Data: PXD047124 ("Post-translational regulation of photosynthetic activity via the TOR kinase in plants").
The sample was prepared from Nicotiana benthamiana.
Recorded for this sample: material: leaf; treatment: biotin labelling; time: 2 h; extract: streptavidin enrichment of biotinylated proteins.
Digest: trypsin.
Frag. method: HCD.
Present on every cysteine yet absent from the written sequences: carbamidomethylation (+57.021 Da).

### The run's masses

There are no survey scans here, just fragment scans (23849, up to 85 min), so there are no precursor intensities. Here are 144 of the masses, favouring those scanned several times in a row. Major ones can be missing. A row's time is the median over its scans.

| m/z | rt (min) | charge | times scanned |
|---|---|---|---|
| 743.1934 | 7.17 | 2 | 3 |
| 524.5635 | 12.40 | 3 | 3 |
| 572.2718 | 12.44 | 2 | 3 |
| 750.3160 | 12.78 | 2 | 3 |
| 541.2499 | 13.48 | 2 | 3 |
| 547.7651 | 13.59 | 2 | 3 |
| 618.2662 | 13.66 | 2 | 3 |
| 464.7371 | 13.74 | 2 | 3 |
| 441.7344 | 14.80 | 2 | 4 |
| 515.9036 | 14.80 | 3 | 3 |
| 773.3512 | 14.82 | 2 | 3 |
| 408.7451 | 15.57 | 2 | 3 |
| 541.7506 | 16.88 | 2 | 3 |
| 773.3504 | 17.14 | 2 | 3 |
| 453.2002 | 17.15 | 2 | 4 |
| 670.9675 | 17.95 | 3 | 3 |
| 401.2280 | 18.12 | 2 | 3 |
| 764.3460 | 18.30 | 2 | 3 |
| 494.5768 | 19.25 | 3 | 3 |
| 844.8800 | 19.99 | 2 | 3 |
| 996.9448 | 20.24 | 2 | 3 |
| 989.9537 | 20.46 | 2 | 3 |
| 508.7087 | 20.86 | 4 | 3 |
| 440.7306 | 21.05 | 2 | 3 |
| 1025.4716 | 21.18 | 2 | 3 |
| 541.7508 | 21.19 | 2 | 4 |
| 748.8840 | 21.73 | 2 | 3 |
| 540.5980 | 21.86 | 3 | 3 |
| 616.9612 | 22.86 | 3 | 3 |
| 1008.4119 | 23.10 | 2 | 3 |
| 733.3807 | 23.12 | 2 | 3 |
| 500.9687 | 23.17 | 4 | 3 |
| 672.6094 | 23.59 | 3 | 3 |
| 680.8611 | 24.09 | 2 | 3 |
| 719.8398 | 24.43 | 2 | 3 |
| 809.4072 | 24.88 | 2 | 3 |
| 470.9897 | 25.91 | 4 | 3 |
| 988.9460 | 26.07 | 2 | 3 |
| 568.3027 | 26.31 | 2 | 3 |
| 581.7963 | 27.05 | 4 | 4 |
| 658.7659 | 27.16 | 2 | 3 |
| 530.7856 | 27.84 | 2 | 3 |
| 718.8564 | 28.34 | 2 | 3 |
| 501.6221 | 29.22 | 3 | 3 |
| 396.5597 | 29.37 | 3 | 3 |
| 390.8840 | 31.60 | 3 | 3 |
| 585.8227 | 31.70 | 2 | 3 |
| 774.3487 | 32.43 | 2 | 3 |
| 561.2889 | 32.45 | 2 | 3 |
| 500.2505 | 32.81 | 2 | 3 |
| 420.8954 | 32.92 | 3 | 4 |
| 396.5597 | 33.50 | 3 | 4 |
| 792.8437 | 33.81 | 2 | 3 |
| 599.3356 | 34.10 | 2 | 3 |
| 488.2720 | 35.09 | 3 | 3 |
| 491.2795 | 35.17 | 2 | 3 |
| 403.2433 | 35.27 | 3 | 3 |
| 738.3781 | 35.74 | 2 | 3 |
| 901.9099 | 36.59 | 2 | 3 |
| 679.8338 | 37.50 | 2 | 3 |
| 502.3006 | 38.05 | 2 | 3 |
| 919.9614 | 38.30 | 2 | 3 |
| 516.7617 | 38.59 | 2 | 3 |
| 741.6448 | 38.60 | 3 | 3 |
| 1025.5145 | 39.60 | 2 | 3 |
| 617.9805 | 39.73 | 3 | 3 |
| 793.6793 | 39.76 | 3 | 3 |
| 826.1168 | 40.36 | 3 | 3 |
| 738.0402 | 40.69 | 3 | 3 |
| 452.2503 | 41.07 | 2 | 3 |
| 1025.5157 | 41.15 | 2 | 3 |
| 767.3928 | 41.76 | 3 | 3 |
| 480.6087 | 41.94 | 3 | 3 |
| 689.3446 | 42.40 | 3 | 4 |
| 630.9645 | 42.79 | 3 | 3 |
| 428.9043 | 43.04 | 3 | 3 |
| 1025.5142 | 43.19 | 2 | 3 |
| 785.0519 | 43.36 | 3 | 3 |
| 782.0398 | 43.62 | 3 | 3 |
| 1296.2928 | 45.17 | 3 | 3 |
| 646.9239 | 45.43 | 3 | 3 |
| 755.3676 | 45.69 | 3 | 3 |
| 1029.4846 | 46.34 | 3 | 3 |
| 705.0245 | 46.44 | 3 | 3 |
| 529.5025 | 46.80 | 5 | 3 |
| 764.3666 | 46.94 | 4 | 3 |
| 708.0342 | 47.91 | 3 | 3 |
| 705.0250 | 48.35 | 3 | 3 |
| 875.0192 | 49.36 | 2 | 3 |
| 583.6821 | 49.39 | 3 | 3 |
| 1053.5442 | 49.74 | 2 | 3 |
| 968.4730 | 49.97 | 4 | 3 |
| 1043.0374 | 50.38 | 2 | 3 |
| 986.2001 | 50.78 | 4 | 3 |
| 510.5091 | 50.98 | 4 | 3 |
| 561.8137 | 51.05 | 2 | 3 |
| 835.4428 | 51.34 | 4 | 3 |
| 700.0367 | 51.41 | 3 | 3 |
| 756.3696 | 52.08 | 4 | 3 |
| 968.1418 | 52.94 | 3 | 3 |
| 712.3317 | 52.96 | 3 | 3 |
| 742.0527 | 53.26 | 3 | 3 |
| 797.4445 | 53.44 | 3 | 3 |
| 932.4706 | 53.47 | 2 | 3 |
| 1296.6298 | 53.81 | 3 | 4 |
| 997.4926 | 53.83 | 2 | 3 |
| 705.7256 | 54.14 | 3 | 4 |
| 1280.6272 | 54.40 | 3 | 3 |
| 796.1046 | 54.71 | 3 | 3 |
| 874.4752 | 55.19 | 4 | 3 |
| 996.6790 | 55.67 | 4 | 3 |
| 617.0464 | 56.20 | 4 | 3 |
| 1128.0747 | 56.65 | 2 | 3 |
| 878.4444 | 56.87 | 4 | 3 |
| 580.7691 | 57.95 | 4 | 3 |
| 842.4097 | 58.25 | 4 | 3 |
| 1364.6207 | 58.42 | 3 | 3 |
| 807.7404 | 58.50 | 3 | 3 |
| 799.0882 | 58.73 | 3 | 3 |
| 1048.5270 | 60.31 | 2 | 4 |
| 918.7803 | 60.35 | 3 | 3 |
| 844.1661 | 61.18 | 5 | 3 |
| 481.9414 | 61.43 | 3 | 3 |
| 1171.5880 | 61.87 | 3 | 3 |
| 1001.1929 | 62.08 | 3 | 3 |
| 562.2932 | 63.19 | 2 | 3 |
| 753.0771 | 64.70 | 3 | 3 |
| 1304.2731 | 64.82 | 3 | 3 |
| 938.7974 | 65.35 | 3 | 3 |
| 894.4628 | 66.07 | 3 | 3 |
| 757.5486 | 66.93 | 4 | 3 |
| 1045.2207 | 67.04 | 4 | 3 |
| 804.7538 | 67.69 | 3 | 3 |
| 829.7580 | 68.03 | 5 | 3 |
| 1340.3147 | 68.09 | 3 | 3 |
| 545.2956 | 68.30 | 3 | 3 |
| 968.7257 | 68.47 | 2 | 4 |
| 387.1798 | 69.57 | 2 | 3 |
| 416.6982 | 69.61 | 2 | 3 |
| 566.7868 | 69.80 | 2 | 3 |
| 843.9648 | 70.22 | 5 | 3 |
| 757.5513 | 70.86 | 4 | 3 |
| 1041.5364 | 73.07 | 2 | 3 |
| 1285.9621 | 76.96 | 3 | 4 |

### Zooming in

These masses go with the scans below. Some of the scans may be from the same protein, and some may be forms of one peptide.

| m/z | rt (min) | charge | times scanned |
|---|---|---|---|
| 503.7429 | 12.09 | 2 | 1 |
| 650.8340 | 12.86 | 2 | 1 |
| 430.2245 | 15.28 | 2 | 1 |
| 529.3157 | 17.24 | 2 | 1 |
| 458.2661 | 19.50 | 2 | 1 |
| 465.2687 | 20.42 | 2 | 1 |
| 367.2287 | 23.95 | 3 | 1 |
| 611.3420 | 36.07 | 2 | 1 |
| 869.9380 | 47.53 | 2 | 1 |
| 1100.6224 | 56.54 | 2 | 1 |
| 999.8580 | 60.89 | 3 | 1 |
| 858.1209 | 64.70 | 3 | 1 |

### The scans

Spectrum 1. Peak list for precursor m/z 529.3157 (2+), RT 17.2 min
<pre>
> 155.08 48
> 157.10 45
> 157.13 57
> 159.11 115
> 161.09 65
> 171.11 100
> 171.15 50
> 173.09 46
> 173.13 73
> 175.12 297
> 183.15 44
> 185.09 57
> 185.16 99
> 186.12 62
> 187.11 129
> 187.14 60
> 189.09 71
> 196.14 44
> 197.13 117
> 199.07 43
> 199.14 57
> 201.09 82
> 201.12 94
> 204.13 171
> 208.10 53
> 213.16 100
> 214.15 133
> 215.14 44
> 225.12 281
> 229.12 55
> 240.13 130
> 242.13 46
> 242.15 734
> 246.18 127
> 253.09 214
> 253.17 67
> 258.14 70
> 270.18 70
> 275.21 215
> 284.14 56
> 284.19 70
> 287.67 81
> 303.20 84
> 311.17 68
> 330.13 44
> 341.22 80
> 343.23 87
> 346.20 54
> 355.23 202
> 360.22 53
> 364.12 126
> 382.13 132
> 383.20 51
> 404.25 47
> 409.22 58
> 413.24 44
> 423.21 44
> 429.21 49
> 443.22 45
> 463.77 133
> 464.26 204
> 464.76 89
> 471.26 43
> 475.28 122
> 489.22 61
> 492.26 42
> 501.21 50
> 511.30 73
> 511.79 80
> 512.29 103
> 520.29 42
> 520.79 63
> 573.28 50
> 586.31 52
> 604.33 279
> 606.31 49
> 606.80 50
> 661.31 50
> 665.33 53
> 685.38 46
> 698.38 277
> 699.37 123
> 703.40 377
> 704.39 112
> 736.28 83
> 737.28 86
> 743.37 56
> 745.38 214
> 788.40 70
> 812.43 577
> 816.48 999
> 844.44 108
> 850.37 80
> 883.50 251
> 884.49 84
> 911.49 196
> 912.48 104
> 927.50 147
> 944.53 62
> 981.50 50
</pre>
Ions assigned: y2 275.21, y3 404.25, y4 475.28, y5 604.33, y6 703.40, y7 816.48, b2 242.15, b3 355.23, y8-18^2 463.77, y8-17^2 464.26, b2-17 225.12, a2 214.15, int. EAE 330.13, int. QLV 341.22, int. LVEA 413.24
Possible sequences: {"LQLVEAEKK": "near certain, 99%"}
Protein: V-type proton ATPase subunit E-like (LOC104223122, A0A1U7WEY3, Nicotiana sylvestris)

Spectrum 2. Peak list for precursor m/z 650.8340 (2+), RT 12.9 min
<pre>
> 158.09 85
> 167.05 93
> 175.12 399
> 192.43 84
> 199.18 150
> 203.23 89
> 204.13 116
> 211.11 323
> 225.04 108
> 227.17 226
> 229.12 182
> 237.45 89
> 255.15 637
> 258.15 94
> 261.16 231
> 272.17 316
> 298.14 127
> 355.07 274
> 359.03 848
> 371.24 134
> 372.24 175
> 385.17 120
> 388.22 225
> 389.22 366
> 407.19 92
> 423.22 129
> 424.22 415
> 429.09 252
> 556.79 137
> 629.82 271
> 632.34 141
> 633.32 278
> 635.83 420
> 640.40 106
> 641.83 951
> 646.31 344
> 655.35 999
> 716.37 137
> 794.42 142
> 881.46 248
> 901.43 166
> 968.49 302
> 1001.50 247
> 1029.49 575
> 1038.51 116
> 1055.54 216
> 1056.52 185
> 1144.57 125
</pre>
Ions assigned: none
Possible sequences: unknown

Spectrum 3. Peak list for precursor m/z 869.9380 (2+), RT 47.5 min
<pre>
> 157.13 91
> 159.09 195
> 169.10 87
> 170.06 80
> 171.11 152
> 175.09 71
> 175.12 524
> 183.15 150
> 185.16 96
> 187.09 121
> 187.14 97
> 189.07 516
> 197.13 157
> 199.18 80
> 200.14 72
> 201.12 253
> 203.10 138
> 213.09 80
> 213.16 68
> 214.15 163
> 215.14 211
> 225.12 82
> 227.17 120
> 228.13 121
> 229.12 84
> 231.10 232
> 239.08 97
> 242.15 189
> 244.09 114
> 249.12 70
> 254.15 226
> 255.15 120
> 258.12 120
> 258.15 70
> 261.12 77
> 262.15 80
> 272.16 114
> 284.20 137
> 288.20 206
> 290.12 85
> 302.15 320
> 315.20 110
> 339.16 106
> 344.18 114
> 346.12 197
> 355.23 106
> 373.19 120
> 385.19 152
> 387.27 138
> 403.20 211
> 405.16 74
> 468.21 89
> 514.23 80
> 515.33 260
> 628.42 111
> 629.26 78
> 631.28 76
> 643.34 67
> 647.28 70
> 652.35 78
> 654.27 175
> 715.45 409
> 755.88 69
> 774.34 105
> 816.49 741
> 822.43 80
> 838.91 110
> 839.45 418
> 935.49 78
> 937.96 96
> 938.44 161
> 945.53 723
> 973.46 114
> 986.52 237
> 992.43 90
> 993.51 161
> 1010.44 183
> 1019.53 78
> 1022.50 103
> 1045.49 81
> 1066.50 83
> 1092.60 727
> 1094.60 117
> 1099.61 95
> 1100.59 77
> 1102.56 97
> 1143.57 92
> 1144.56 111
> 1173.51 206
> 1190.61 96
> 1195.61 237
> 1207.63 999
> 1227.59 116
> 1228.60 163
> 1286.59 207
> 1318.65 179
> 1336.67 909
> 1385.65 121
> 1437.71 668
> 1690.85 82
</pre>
Ions assigned: y1 175.12, y2 288.20, y3 387.27, y4 515.33, y5 628.42, y6 715.45, y7 816.49, y8 945.53, y9 1092.60, y10 1207.63, y11 1336.67, y12 1437.71, b2 189.07, b3 302.15, b4 403.20, b6 647.28, y10-17 1190.61, y11-18 1318.65, b4-18 385.19, b5-18 514.23, b6-18 629.26, int. GL 171.11, int. VL-28 185.16, int. LT-28 187.14, int. LT-18 197.13, int. QV-28 200.14, int. SL 201.12, int. TE-28 203.10, int. TE-18 213.09, int. VL 213.16, int. LQ-28 214.15, int. LT 215.14, int. QV 228.13, int. TE 231.10, int. LQ 242.15, int. LTE 344.18, int. TED 346.12
Possible sequences: {"MGLTEDFETSLQVLR": "near certain, 99%"}
Protein: Sugar transporter ERD6-like 4 (LOC104238630, A0A1U7XH02, Nicotiana sylvestris)

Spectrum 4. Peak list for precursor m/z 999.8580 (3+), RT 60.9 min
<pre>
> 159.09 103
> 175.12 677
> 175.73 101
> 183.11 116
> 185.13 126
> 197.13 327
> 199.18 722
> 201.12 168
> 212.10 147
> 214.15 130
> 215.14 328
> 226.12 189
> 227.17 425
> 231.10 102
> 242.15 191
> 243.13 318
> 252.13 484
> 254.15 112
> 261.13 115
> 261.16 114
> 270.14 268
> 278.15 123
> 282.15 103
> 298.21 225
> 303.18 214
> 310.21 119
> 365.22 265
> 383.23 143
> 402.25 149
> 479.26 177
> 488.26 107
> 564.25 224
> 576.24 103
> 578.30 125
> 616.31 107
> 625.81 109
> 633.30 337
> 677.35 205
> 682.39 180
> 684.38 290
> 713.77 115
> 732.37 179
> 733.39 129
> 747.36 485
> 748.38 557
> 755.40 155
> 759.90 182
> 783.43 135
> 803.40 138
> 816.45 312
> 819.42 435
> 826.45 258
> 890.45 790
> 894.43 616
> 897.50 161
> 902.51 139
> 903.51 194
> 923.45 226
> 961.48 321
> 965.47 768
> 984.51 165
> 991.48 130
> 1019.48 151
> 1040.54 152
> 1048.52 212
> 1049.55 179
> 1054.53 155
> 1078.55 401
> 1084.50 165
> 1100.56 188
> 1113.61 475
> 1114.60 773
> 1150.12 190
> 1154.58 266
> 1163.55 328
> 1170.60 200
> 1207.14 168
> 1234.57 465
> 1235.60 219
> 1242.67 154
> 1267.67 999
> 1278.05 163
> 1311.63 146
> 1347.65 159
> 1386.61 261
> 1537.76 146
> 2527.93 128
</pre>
Ions assigned: y1 175.12, y3 303.18, y5 564.25, y6 677.35, y7 748.38, y8 819.42, y9 890.45, y10 961.48, y11 1048.52, y12 1163.55, y13 1234.57, y14 1347.65, b2 215.14, b9 1040.54, b10 1154.58, b11 1267.67, y7-64 684.38, y9-64 826.45, y11-64 984.51, b2-18 197.13, b11-17^2 625.81, b14-18^2 759.90, b15-18^2 816.45, int. PAT-18 252.13, int. PAT 270.14, int. LIA 298.21, int. IPAT 383.23, int. ELVH 479.26
Possible sequences: {"LTAFELVHENIPATLIADSAAAALM[Oxidation]NAGR with an M+1 precursor": "near certain, 99%"}
Protein: Methylthioribose-1-phosphate isomerase (CIG2, Q948X8, Nicotiana tabacum)

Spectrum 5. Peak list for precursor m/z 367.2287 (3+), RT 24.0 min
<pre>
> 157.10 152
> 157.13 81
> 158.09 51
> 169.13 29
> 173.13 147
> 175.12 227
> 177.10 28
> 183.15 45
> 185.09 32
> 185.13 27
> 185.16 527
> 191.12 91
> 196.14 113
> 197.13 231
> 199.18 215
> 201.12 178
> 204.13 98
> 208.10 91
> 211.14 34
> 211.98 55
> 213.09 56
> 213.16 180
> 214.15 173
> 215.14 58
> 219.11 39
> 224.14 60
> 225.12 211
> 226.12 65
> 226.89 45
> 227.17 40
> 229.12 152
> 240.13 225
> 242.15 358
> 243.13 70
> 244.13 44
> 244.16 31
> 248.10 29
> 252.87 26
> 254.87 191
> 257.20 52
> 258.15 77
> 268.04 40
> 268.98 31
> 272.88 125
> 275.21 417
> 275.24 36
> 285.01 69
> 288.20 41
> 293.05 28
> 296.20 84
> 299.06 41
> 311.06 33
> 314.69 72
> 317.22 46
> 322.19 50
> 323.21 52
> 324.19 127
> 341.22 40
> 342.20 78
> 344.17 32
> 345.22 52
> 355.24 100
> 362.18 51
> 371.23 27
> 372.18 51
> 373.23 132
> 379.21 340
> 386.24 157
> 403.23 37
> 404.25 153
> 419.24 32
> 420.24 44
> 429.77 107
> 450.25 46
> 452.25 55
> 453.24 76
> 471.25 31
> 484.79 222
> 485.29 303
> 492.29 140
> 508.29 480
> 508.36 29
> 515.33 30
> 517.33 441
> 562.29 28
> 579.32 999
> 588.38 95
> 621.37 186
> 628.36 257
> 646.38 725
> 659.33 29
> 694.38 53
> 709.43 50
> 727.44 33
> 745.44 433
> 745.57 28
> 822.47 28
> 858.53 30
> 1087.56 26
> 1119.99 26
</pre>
Ions assigned: y2 275.21, y3 404.25, y4 517.33, y5 646.38, y6 745.44, y6^2 373.23, y7 858.53, y7^2 429.77, b2 242.15, b3 355.24, y2-18 257.20, y3-18 386.24, y5-18 628.36, y5-18^2 314.69, y6-18 727.44, y8-18^2 484.79, y8-17^2 485.29, b2-18 224.14, b2-17 225.12, a2 214.15, int. LVE-18 324.19, int. QLV 341.22, int. LVE 342.20, int. ELE 372.18
Possible sequences: {"LQLVELEKK": "near certain, 99%"}
Protein: a variant or close relative of V-type proton ATPase subunit E-like (LOC104223122, A0A1U7WEY3, Nicotiana sylvestris)

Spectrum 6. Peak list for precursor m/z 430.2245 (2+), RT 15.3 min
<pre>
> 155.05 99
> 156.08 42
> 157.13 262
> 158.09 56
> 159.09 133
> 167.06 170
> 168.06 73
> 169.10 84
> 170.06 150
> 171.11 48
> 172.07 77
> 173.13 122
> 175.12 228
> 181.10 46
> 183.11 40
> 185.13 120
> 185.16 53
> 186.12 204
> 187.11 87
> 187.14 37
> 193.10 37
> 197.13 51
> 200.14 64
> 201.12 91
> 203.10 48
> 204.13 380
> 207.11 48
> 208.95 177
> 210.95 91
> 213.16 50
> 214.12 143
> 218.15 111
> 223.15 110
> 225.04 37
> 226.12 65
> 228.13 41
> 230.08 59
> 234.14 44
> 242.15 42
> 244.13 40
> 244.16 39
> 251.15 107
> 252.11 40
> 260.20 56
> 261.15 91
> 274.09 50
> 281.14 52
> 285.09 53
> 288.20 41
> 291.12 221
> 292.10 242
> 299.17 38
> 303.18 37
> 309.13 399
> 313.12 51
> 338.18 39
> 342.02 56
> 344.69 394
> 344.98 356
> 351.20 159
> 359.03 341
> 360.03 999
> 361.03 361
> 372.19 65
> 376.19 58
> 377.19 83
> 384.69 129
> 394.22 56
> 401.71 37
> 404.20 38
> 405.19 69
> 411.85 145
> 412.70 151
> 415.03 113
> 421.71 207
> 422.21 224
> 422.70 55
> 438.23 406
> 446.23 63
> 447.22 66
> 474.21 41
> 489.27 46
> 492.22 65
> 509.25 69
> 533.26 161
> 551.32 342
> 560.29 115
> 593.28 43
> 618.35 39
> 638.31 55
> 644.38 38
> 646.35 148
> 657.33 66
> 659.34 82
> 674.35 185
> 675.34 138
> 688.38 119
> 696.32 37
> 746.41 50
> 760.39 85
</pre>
Ions assigned: y2 204.13, y3 351.20, y4 438.23, y5 551.32, y6 688.38, y6^2 344.69, y7^2 401.71, b2 172.07, b3 309.13, b4 422.21, b5 509.25, y2-18 186.12, y2-17 187.11, b2-17 155.05, b3-18 291.12, b3-17 292.10, b4-18 404.20, b4-17 405.19, b5-17 492.22, b6-18 638.31, a3 281.14, a4 394.22, precursor-17^2 421.71, int. HIS 338.18
Possible sequences: {"GNHISFGK": "near certain, 99%"}
Protein: Large ribosomal subunit protein uL16c (rpl16, Q3C1L8, Nicotiana sylvestris)

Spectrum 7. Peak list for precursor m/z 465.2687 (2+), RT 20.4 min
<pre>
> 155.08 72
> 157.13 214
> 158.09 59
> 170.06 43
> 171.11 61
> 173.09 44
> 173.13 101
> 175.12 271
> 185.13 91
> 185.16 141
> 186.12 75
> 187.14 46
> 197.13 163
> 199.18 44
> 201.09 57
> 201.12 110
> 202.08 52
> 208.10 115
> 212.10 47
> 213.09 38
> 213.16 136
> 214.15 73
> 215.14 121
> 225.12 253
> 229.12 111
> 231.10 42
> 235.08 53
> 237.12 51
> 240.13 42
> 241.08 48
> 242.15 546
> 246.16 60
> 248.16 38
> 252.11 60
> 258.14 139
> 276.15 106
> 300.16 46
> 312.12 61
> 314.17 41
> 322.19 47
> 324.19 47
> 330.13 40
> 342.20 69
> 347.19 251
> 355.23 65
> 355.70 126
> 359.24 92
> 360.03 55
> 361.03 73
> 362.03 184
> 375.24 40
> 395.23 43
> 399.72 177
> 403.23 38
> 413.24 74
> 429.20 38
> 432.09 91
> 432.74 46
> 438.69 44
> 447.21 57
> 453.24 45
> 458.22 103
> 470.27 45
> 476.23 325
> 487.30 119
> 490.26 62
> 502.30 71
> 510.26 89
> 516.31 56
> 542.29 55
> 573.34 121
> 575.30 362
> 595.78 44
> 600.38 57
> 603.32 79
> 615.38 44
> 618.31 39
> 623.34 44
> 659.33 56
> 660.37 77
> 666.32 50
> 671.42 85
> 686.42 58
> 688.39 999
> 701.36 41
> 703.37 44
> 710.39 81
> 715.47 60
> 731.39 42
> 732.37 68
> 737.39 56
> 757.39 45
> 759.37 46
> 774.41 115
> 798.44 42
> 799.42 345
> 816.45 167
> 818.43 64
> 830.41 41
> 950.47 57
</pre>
Against scan 1, the neutral mass is about 128.09 Da lighter. Recurring here: scan 1's b2 and b3. Shifted by that mass: that scan's y3 to 276.15 (y2 here), y4 to 347.19 (y3 here), y5 to 476.23 (y4 here), y6 to 575.30 (y5 here), y7 to 688.39 (y6 here).
Ions assigned: y2 276.15, y3 347.19, y4 476.23, y5 575.30, y6 688.39, y7 816.45, b2 242.15, b3 355.23, y2-18 258.14, y4-18 458.22, y7-18 798.44, y7-17 799.42, y7-18^2 399.72, b2-17 225.12, a2 214.15, int. VEA 300.16, int. EAE-18 312.12, int. LVE-18 324.19, int. EAE 330.13, int. LVE 342.20, int. LVEA 413.24, int. VEAE 429.20
Possible sequences: {"LQLVEAEK": "near certain, 99%"}
Protein: V-type proton ATPase subunit E-like (LOC104223122, A0A1U7WEY3, Nicotiana sylvestris)

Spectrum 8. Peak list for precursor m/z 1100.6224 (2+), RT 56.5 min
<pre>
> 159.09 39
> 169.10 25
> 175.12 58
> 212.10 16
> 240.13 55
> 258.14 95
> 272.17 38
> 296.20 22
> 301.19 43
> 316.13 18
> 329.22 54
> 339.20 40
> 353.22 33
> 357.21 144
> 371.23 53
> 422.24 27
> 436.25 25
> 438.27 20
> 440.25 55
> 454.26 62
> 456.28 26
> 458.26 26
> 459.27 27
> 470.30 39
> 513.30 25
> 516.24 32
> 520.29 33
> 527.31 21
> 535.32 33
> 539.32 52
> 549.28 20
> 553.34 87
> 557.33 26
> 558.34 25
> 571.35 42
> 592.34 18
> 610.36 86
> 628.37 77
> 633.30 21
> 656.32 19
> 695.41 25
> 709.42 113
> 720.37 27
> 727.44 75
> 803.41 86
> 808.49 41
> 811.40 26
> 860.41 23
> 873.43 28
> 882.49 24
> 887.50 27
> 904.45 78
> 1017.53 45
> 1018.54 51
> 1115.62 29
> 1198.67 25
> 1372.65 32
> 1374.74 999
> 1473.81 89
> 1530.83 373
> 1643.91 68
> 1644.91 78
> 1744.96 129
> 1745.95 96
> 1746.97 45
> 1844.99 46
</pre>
Ions assigned: y1 175.12, y2 272.17, y4 520.29, y7 803.41, y8 904.45, y9 1017.53, y12 1374.74, y13 1473.81, y14 1530.83, y15 1643.91, y16 1744.96, b3 258.14, b4 357.21, b5 456.28, b6 557.33, b8 727.44, b2-18 169.10, b3-18 240.13, b4-18 339.20, b5-18 438.27, b6-18 539.32, b8-18 709.42, b9-18 808.49, a4 329.22, int. AVVT 371.23, y9+i 1018.54, y15+i 1644.91
Possible sequences: {"VSAVVTLGVPFLLTGPETFPR": "near certain, 99%"}
Protein: Epoxide hydrolase 2 (LOC107811262, A0A1S4BRW7, Nicotiana tabacum)

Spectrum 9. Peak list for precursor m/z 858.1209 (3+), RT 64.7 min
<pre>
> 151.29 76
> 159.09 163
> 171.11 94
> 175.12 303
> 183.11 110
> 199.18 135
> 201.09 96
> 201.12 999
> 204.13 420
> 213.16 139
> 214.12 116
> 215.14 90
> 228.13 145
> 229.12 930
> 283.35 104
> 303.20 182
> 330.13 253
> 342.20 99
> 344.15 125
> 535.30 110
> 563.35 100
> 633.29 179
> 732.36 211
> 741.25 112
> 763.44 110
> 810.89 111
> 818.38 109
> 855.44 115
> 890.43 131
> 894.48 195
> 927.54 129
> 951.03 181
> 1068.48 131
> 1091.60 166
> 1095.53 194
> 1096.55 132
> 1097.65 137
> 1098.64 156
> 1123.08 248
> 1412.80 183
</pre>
Ions assigned: y2 204.13, y3 303.20, y5 563.35, y8 927.54, y10 1097.65, y13 1412.80, y14^2 763.44, y16^2 894.48, y17^2 951.03, b2 229.12, a2 201.12, int. LG 171.11, int. LV 213.16, int. QV 228.13, int. VDD 330.13, int. DLL 342.20, int. DDL 344.15
Possible sequences: {"DLVDDLLDM[Oxidation]LDSLGIHQVFLVGK with an M+1 precursor": "very likely, 90%"}
Protein: Epoxide hydrolase 2 (LOC107811262, A0A1S4BRW7, Nicotiana tabacum)

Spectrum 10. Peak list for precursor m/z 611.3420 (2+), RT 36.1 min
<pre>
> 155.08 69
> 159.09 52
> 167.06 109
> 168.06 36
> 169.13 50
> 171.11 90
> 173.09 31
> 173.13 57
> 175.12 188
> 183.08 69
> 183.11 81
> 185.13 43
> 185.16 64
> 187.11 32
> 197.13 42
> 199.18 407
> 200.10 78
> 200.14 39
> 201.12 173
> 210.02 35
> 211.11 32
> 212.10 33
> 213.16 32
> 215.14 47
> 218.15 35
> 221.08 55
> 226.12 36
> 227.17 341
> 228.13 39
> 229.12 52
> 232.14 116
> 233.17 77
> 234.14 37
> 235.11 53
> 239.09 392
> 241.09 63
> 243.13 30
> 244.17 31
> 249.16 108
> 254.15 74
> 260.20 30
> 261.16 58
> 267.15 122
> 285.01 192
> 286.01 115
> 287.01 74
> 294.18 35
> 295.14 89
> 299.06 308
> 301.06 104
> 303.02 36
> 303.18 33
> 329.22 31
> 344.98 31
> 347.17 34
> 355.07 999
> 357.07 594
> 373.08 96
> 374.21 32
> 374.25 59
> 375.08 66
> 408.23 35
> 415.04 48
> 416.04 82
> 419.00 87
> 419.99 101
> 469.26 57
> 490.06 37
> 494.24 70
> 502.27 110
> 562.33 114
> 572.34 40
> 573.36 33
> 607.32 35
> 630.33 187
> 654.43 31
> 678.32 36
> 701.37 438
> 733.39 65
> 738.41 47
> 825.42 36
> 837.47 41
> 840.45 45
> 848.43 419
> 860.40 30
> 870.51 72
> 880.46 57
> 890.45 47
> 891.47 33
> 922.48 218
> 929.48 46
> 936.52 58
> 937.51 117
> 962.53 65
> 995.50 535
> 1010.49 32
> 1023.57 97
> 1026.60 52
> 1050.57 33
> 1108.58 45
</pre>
Ions assigned: y1 175.12, y2 303.18, y3 374.21, y4 502.27, y5 630.33, y6 701.37, y7 848.43, y8 995.50, y9 1108.58, b2 227.17, b3 374.25, a2 199.18, int. FAQ 347.17, int. LFF 408.23, int. FFAQ 494.24
Possible sequences: {"LLFFAQQAQR": "near certain, 99%"}
Protein: Magnesium-chelatase subunit ChlD, chloroplastic (CHLD, O24133, Nicotiana tabacum)

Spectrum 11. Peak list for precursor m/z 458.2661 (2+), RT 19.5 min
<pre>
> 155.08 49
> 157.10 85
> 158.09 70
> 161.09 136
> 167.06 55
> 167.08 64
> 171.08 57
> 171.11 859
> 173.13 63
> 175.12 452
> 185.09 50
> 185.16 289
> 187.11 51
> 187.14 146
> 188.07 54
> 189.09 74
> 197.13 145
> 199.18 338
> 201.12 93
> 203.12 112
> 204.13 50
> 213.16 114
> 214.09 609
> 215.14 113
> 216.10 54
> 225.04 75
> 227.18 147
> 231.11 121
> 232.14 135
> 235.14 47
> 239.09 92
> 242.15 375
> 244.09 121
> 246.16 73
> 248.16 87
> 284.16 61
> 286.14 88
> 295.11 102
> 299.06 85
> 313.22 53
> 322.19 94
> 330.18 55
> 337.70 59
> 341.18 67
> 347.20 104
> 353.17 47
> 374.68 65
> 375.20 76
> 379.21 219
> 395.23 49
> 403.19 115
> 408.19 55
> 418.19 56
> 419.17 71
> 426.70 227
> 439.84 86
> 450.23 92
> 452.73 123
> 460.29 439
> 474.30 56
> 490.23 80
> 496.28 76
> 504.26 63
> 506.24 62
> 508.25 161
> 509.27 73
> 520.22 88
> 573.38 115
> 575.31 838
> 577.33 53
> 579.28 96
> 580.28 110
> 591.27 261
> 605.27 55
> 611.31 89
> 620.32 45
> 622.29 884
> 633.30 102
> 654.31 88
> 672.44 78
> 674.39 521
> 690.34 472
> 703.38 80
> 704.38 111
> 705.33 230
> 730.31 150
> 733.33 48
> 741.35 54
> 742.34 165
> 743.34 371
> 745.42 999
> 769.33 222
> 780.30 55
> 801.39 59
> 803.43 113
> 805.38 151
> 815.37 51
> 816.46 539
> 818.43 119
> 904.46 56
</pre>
Ions assigned: y1 175.12, y3 347.20, y4 460.29, y5 575.31, y6 674.39, y6^2 337.70, y7 745.42, y8 816.46, b2 171.11, b3 242.15, y1-17 158.09, y3-17 330.18, int. AVD 286.14
Possible sequences: {"VAAVDIATR": "near certain, 99%"}
Protein: Magnesium-chelatase subunit ChlD, chloroplastic (CHLD, O24133, Nicotiana tabacum)

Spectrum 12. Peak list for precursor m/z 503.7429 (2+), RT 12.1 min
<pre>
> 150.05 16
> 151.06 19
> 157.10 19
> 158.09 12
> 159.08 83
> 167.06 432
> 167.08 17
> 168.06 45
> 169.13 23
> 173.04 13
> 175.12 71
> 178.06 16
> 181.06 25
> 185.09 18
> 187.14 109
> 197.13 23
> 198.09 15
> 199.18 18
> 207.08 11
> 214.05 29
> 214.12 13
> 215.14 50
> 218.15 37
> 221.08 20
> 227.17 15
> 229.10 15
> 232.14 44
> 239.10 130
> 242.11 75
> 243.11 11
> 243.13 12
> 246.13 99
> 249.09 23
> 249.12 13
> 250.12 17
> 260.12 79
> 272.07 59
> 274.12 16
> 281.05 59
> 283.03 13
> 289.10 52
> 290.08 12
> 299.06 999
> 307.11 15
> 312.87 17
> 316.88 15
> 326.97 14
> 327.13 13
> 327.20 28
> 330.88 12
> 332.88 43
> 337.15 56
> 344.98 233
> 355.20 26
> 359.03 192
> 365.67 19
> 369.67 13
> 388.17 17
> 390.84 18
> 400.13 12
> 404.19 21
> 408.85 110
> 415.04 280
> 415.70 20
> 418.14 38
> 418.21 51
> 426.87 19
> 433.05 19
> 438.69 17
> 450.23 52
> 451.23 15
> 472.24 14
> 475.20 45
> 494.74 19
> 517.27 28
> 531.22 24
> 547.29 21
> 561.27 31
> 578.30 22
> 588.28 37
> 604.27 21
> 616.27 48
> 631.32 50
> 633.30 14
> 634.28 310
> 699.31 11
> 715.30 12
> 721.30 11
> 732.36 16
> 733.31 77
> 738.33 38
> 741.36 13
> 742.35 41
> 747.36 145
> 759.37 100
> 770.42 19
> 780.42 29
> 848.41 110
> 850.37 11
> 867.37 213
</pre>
Ions assigned: y1 175.12, y2 232.14, y4 418.21, y6 634.28, y7 747.36, y8 848.41, b2 159.08, b3 260.12, y1-17 158.09, y6-18 616.27, y7-17^2 365.67, y8-18^2 415.70, b3-18 242.11, b4-18 355.20, precursor-18^2 494.74
Possible sequences: {"SATLESGEGR": "near certain, 99%"}
Protein: Uncharacterized protein LOC104233719 (LOC104233719, A0A1U7XET0, Nicotiana sylvestris)

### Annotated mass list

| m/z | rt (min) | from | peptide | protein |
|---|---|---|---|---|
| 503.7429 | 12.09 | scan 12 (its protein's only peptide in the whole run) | SATLESGEGR | Uncharacterized protein LOC104233719 (A0A1U7XET0) (rests on one peptide) |
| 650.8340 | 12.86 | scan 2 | not assigned | - |
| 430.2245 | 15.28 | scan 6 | GNHISFGK | rpl16 |
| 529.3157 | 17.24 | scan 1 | LQLVEAEKK | V-type proton ATPase subunit E-like (A0A1U7WEY3) |
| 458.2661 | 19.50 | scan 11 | VAAVDIATR | CHLD |
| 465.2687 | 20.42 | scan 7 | LQLVEAEK | V-type proton ATPase subunit E-like (A0A1U7WEY3) |
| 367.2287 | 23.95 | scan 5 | LQLVELEKK | a variant or close relative of V-type proton ATPase subunit E-like (A0A1U7WEY3) |
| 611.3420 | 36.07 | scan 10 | LLFFAQQAQR | CHLD |
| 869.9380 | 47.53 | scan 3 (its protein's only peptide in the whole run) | MGLTEDFETSLQVLR | Sugar transporter ERD6-like 4 (A0A1U7XH02) (rests on one peptide) |
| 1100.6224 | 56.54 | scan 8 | VSAVVTLGVPFLLTGPETFPR | Epoxide hydrolase 2 (A0A1S4BRW7) |
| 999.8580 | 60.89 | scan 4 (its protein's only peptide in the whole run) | LTAFELVHENIPATLIADSAAAALM[Oxidation]NAGR with an M+1 precursor | CIG2 (rests on one peptide) |
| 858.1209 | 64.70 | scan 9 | DLVDDLLDM[Oxidation]LDSLGIHQVFLVGK with an M+1 precursor | Epoxide hydrolase 2 (A0A1S4BRW7) |

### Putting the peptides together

- Scans 1, 5 and 7: 3 peptides of V-type proton ATPase subunit E-like (LOC104223122, A0A1U7WEY3, Nicotiana sylvestris) or of its close relatives.
- Scans 8 and 9: 2 peptides of Epoxide hydrolase 2 (LOC107811262, A0A1S4BRW7, Nicotiana tabacum). These scans cover residues 78-100 and 118-138 of its 311 residues.
- Scans 10 and 11: 2 peptides of Magnesium-chelatase subunit ChlD, chloroplastic (CHLD, O24133, Nicotiana tabacum). These scans cover residues 293-301 and 468-477 of its 758 residues.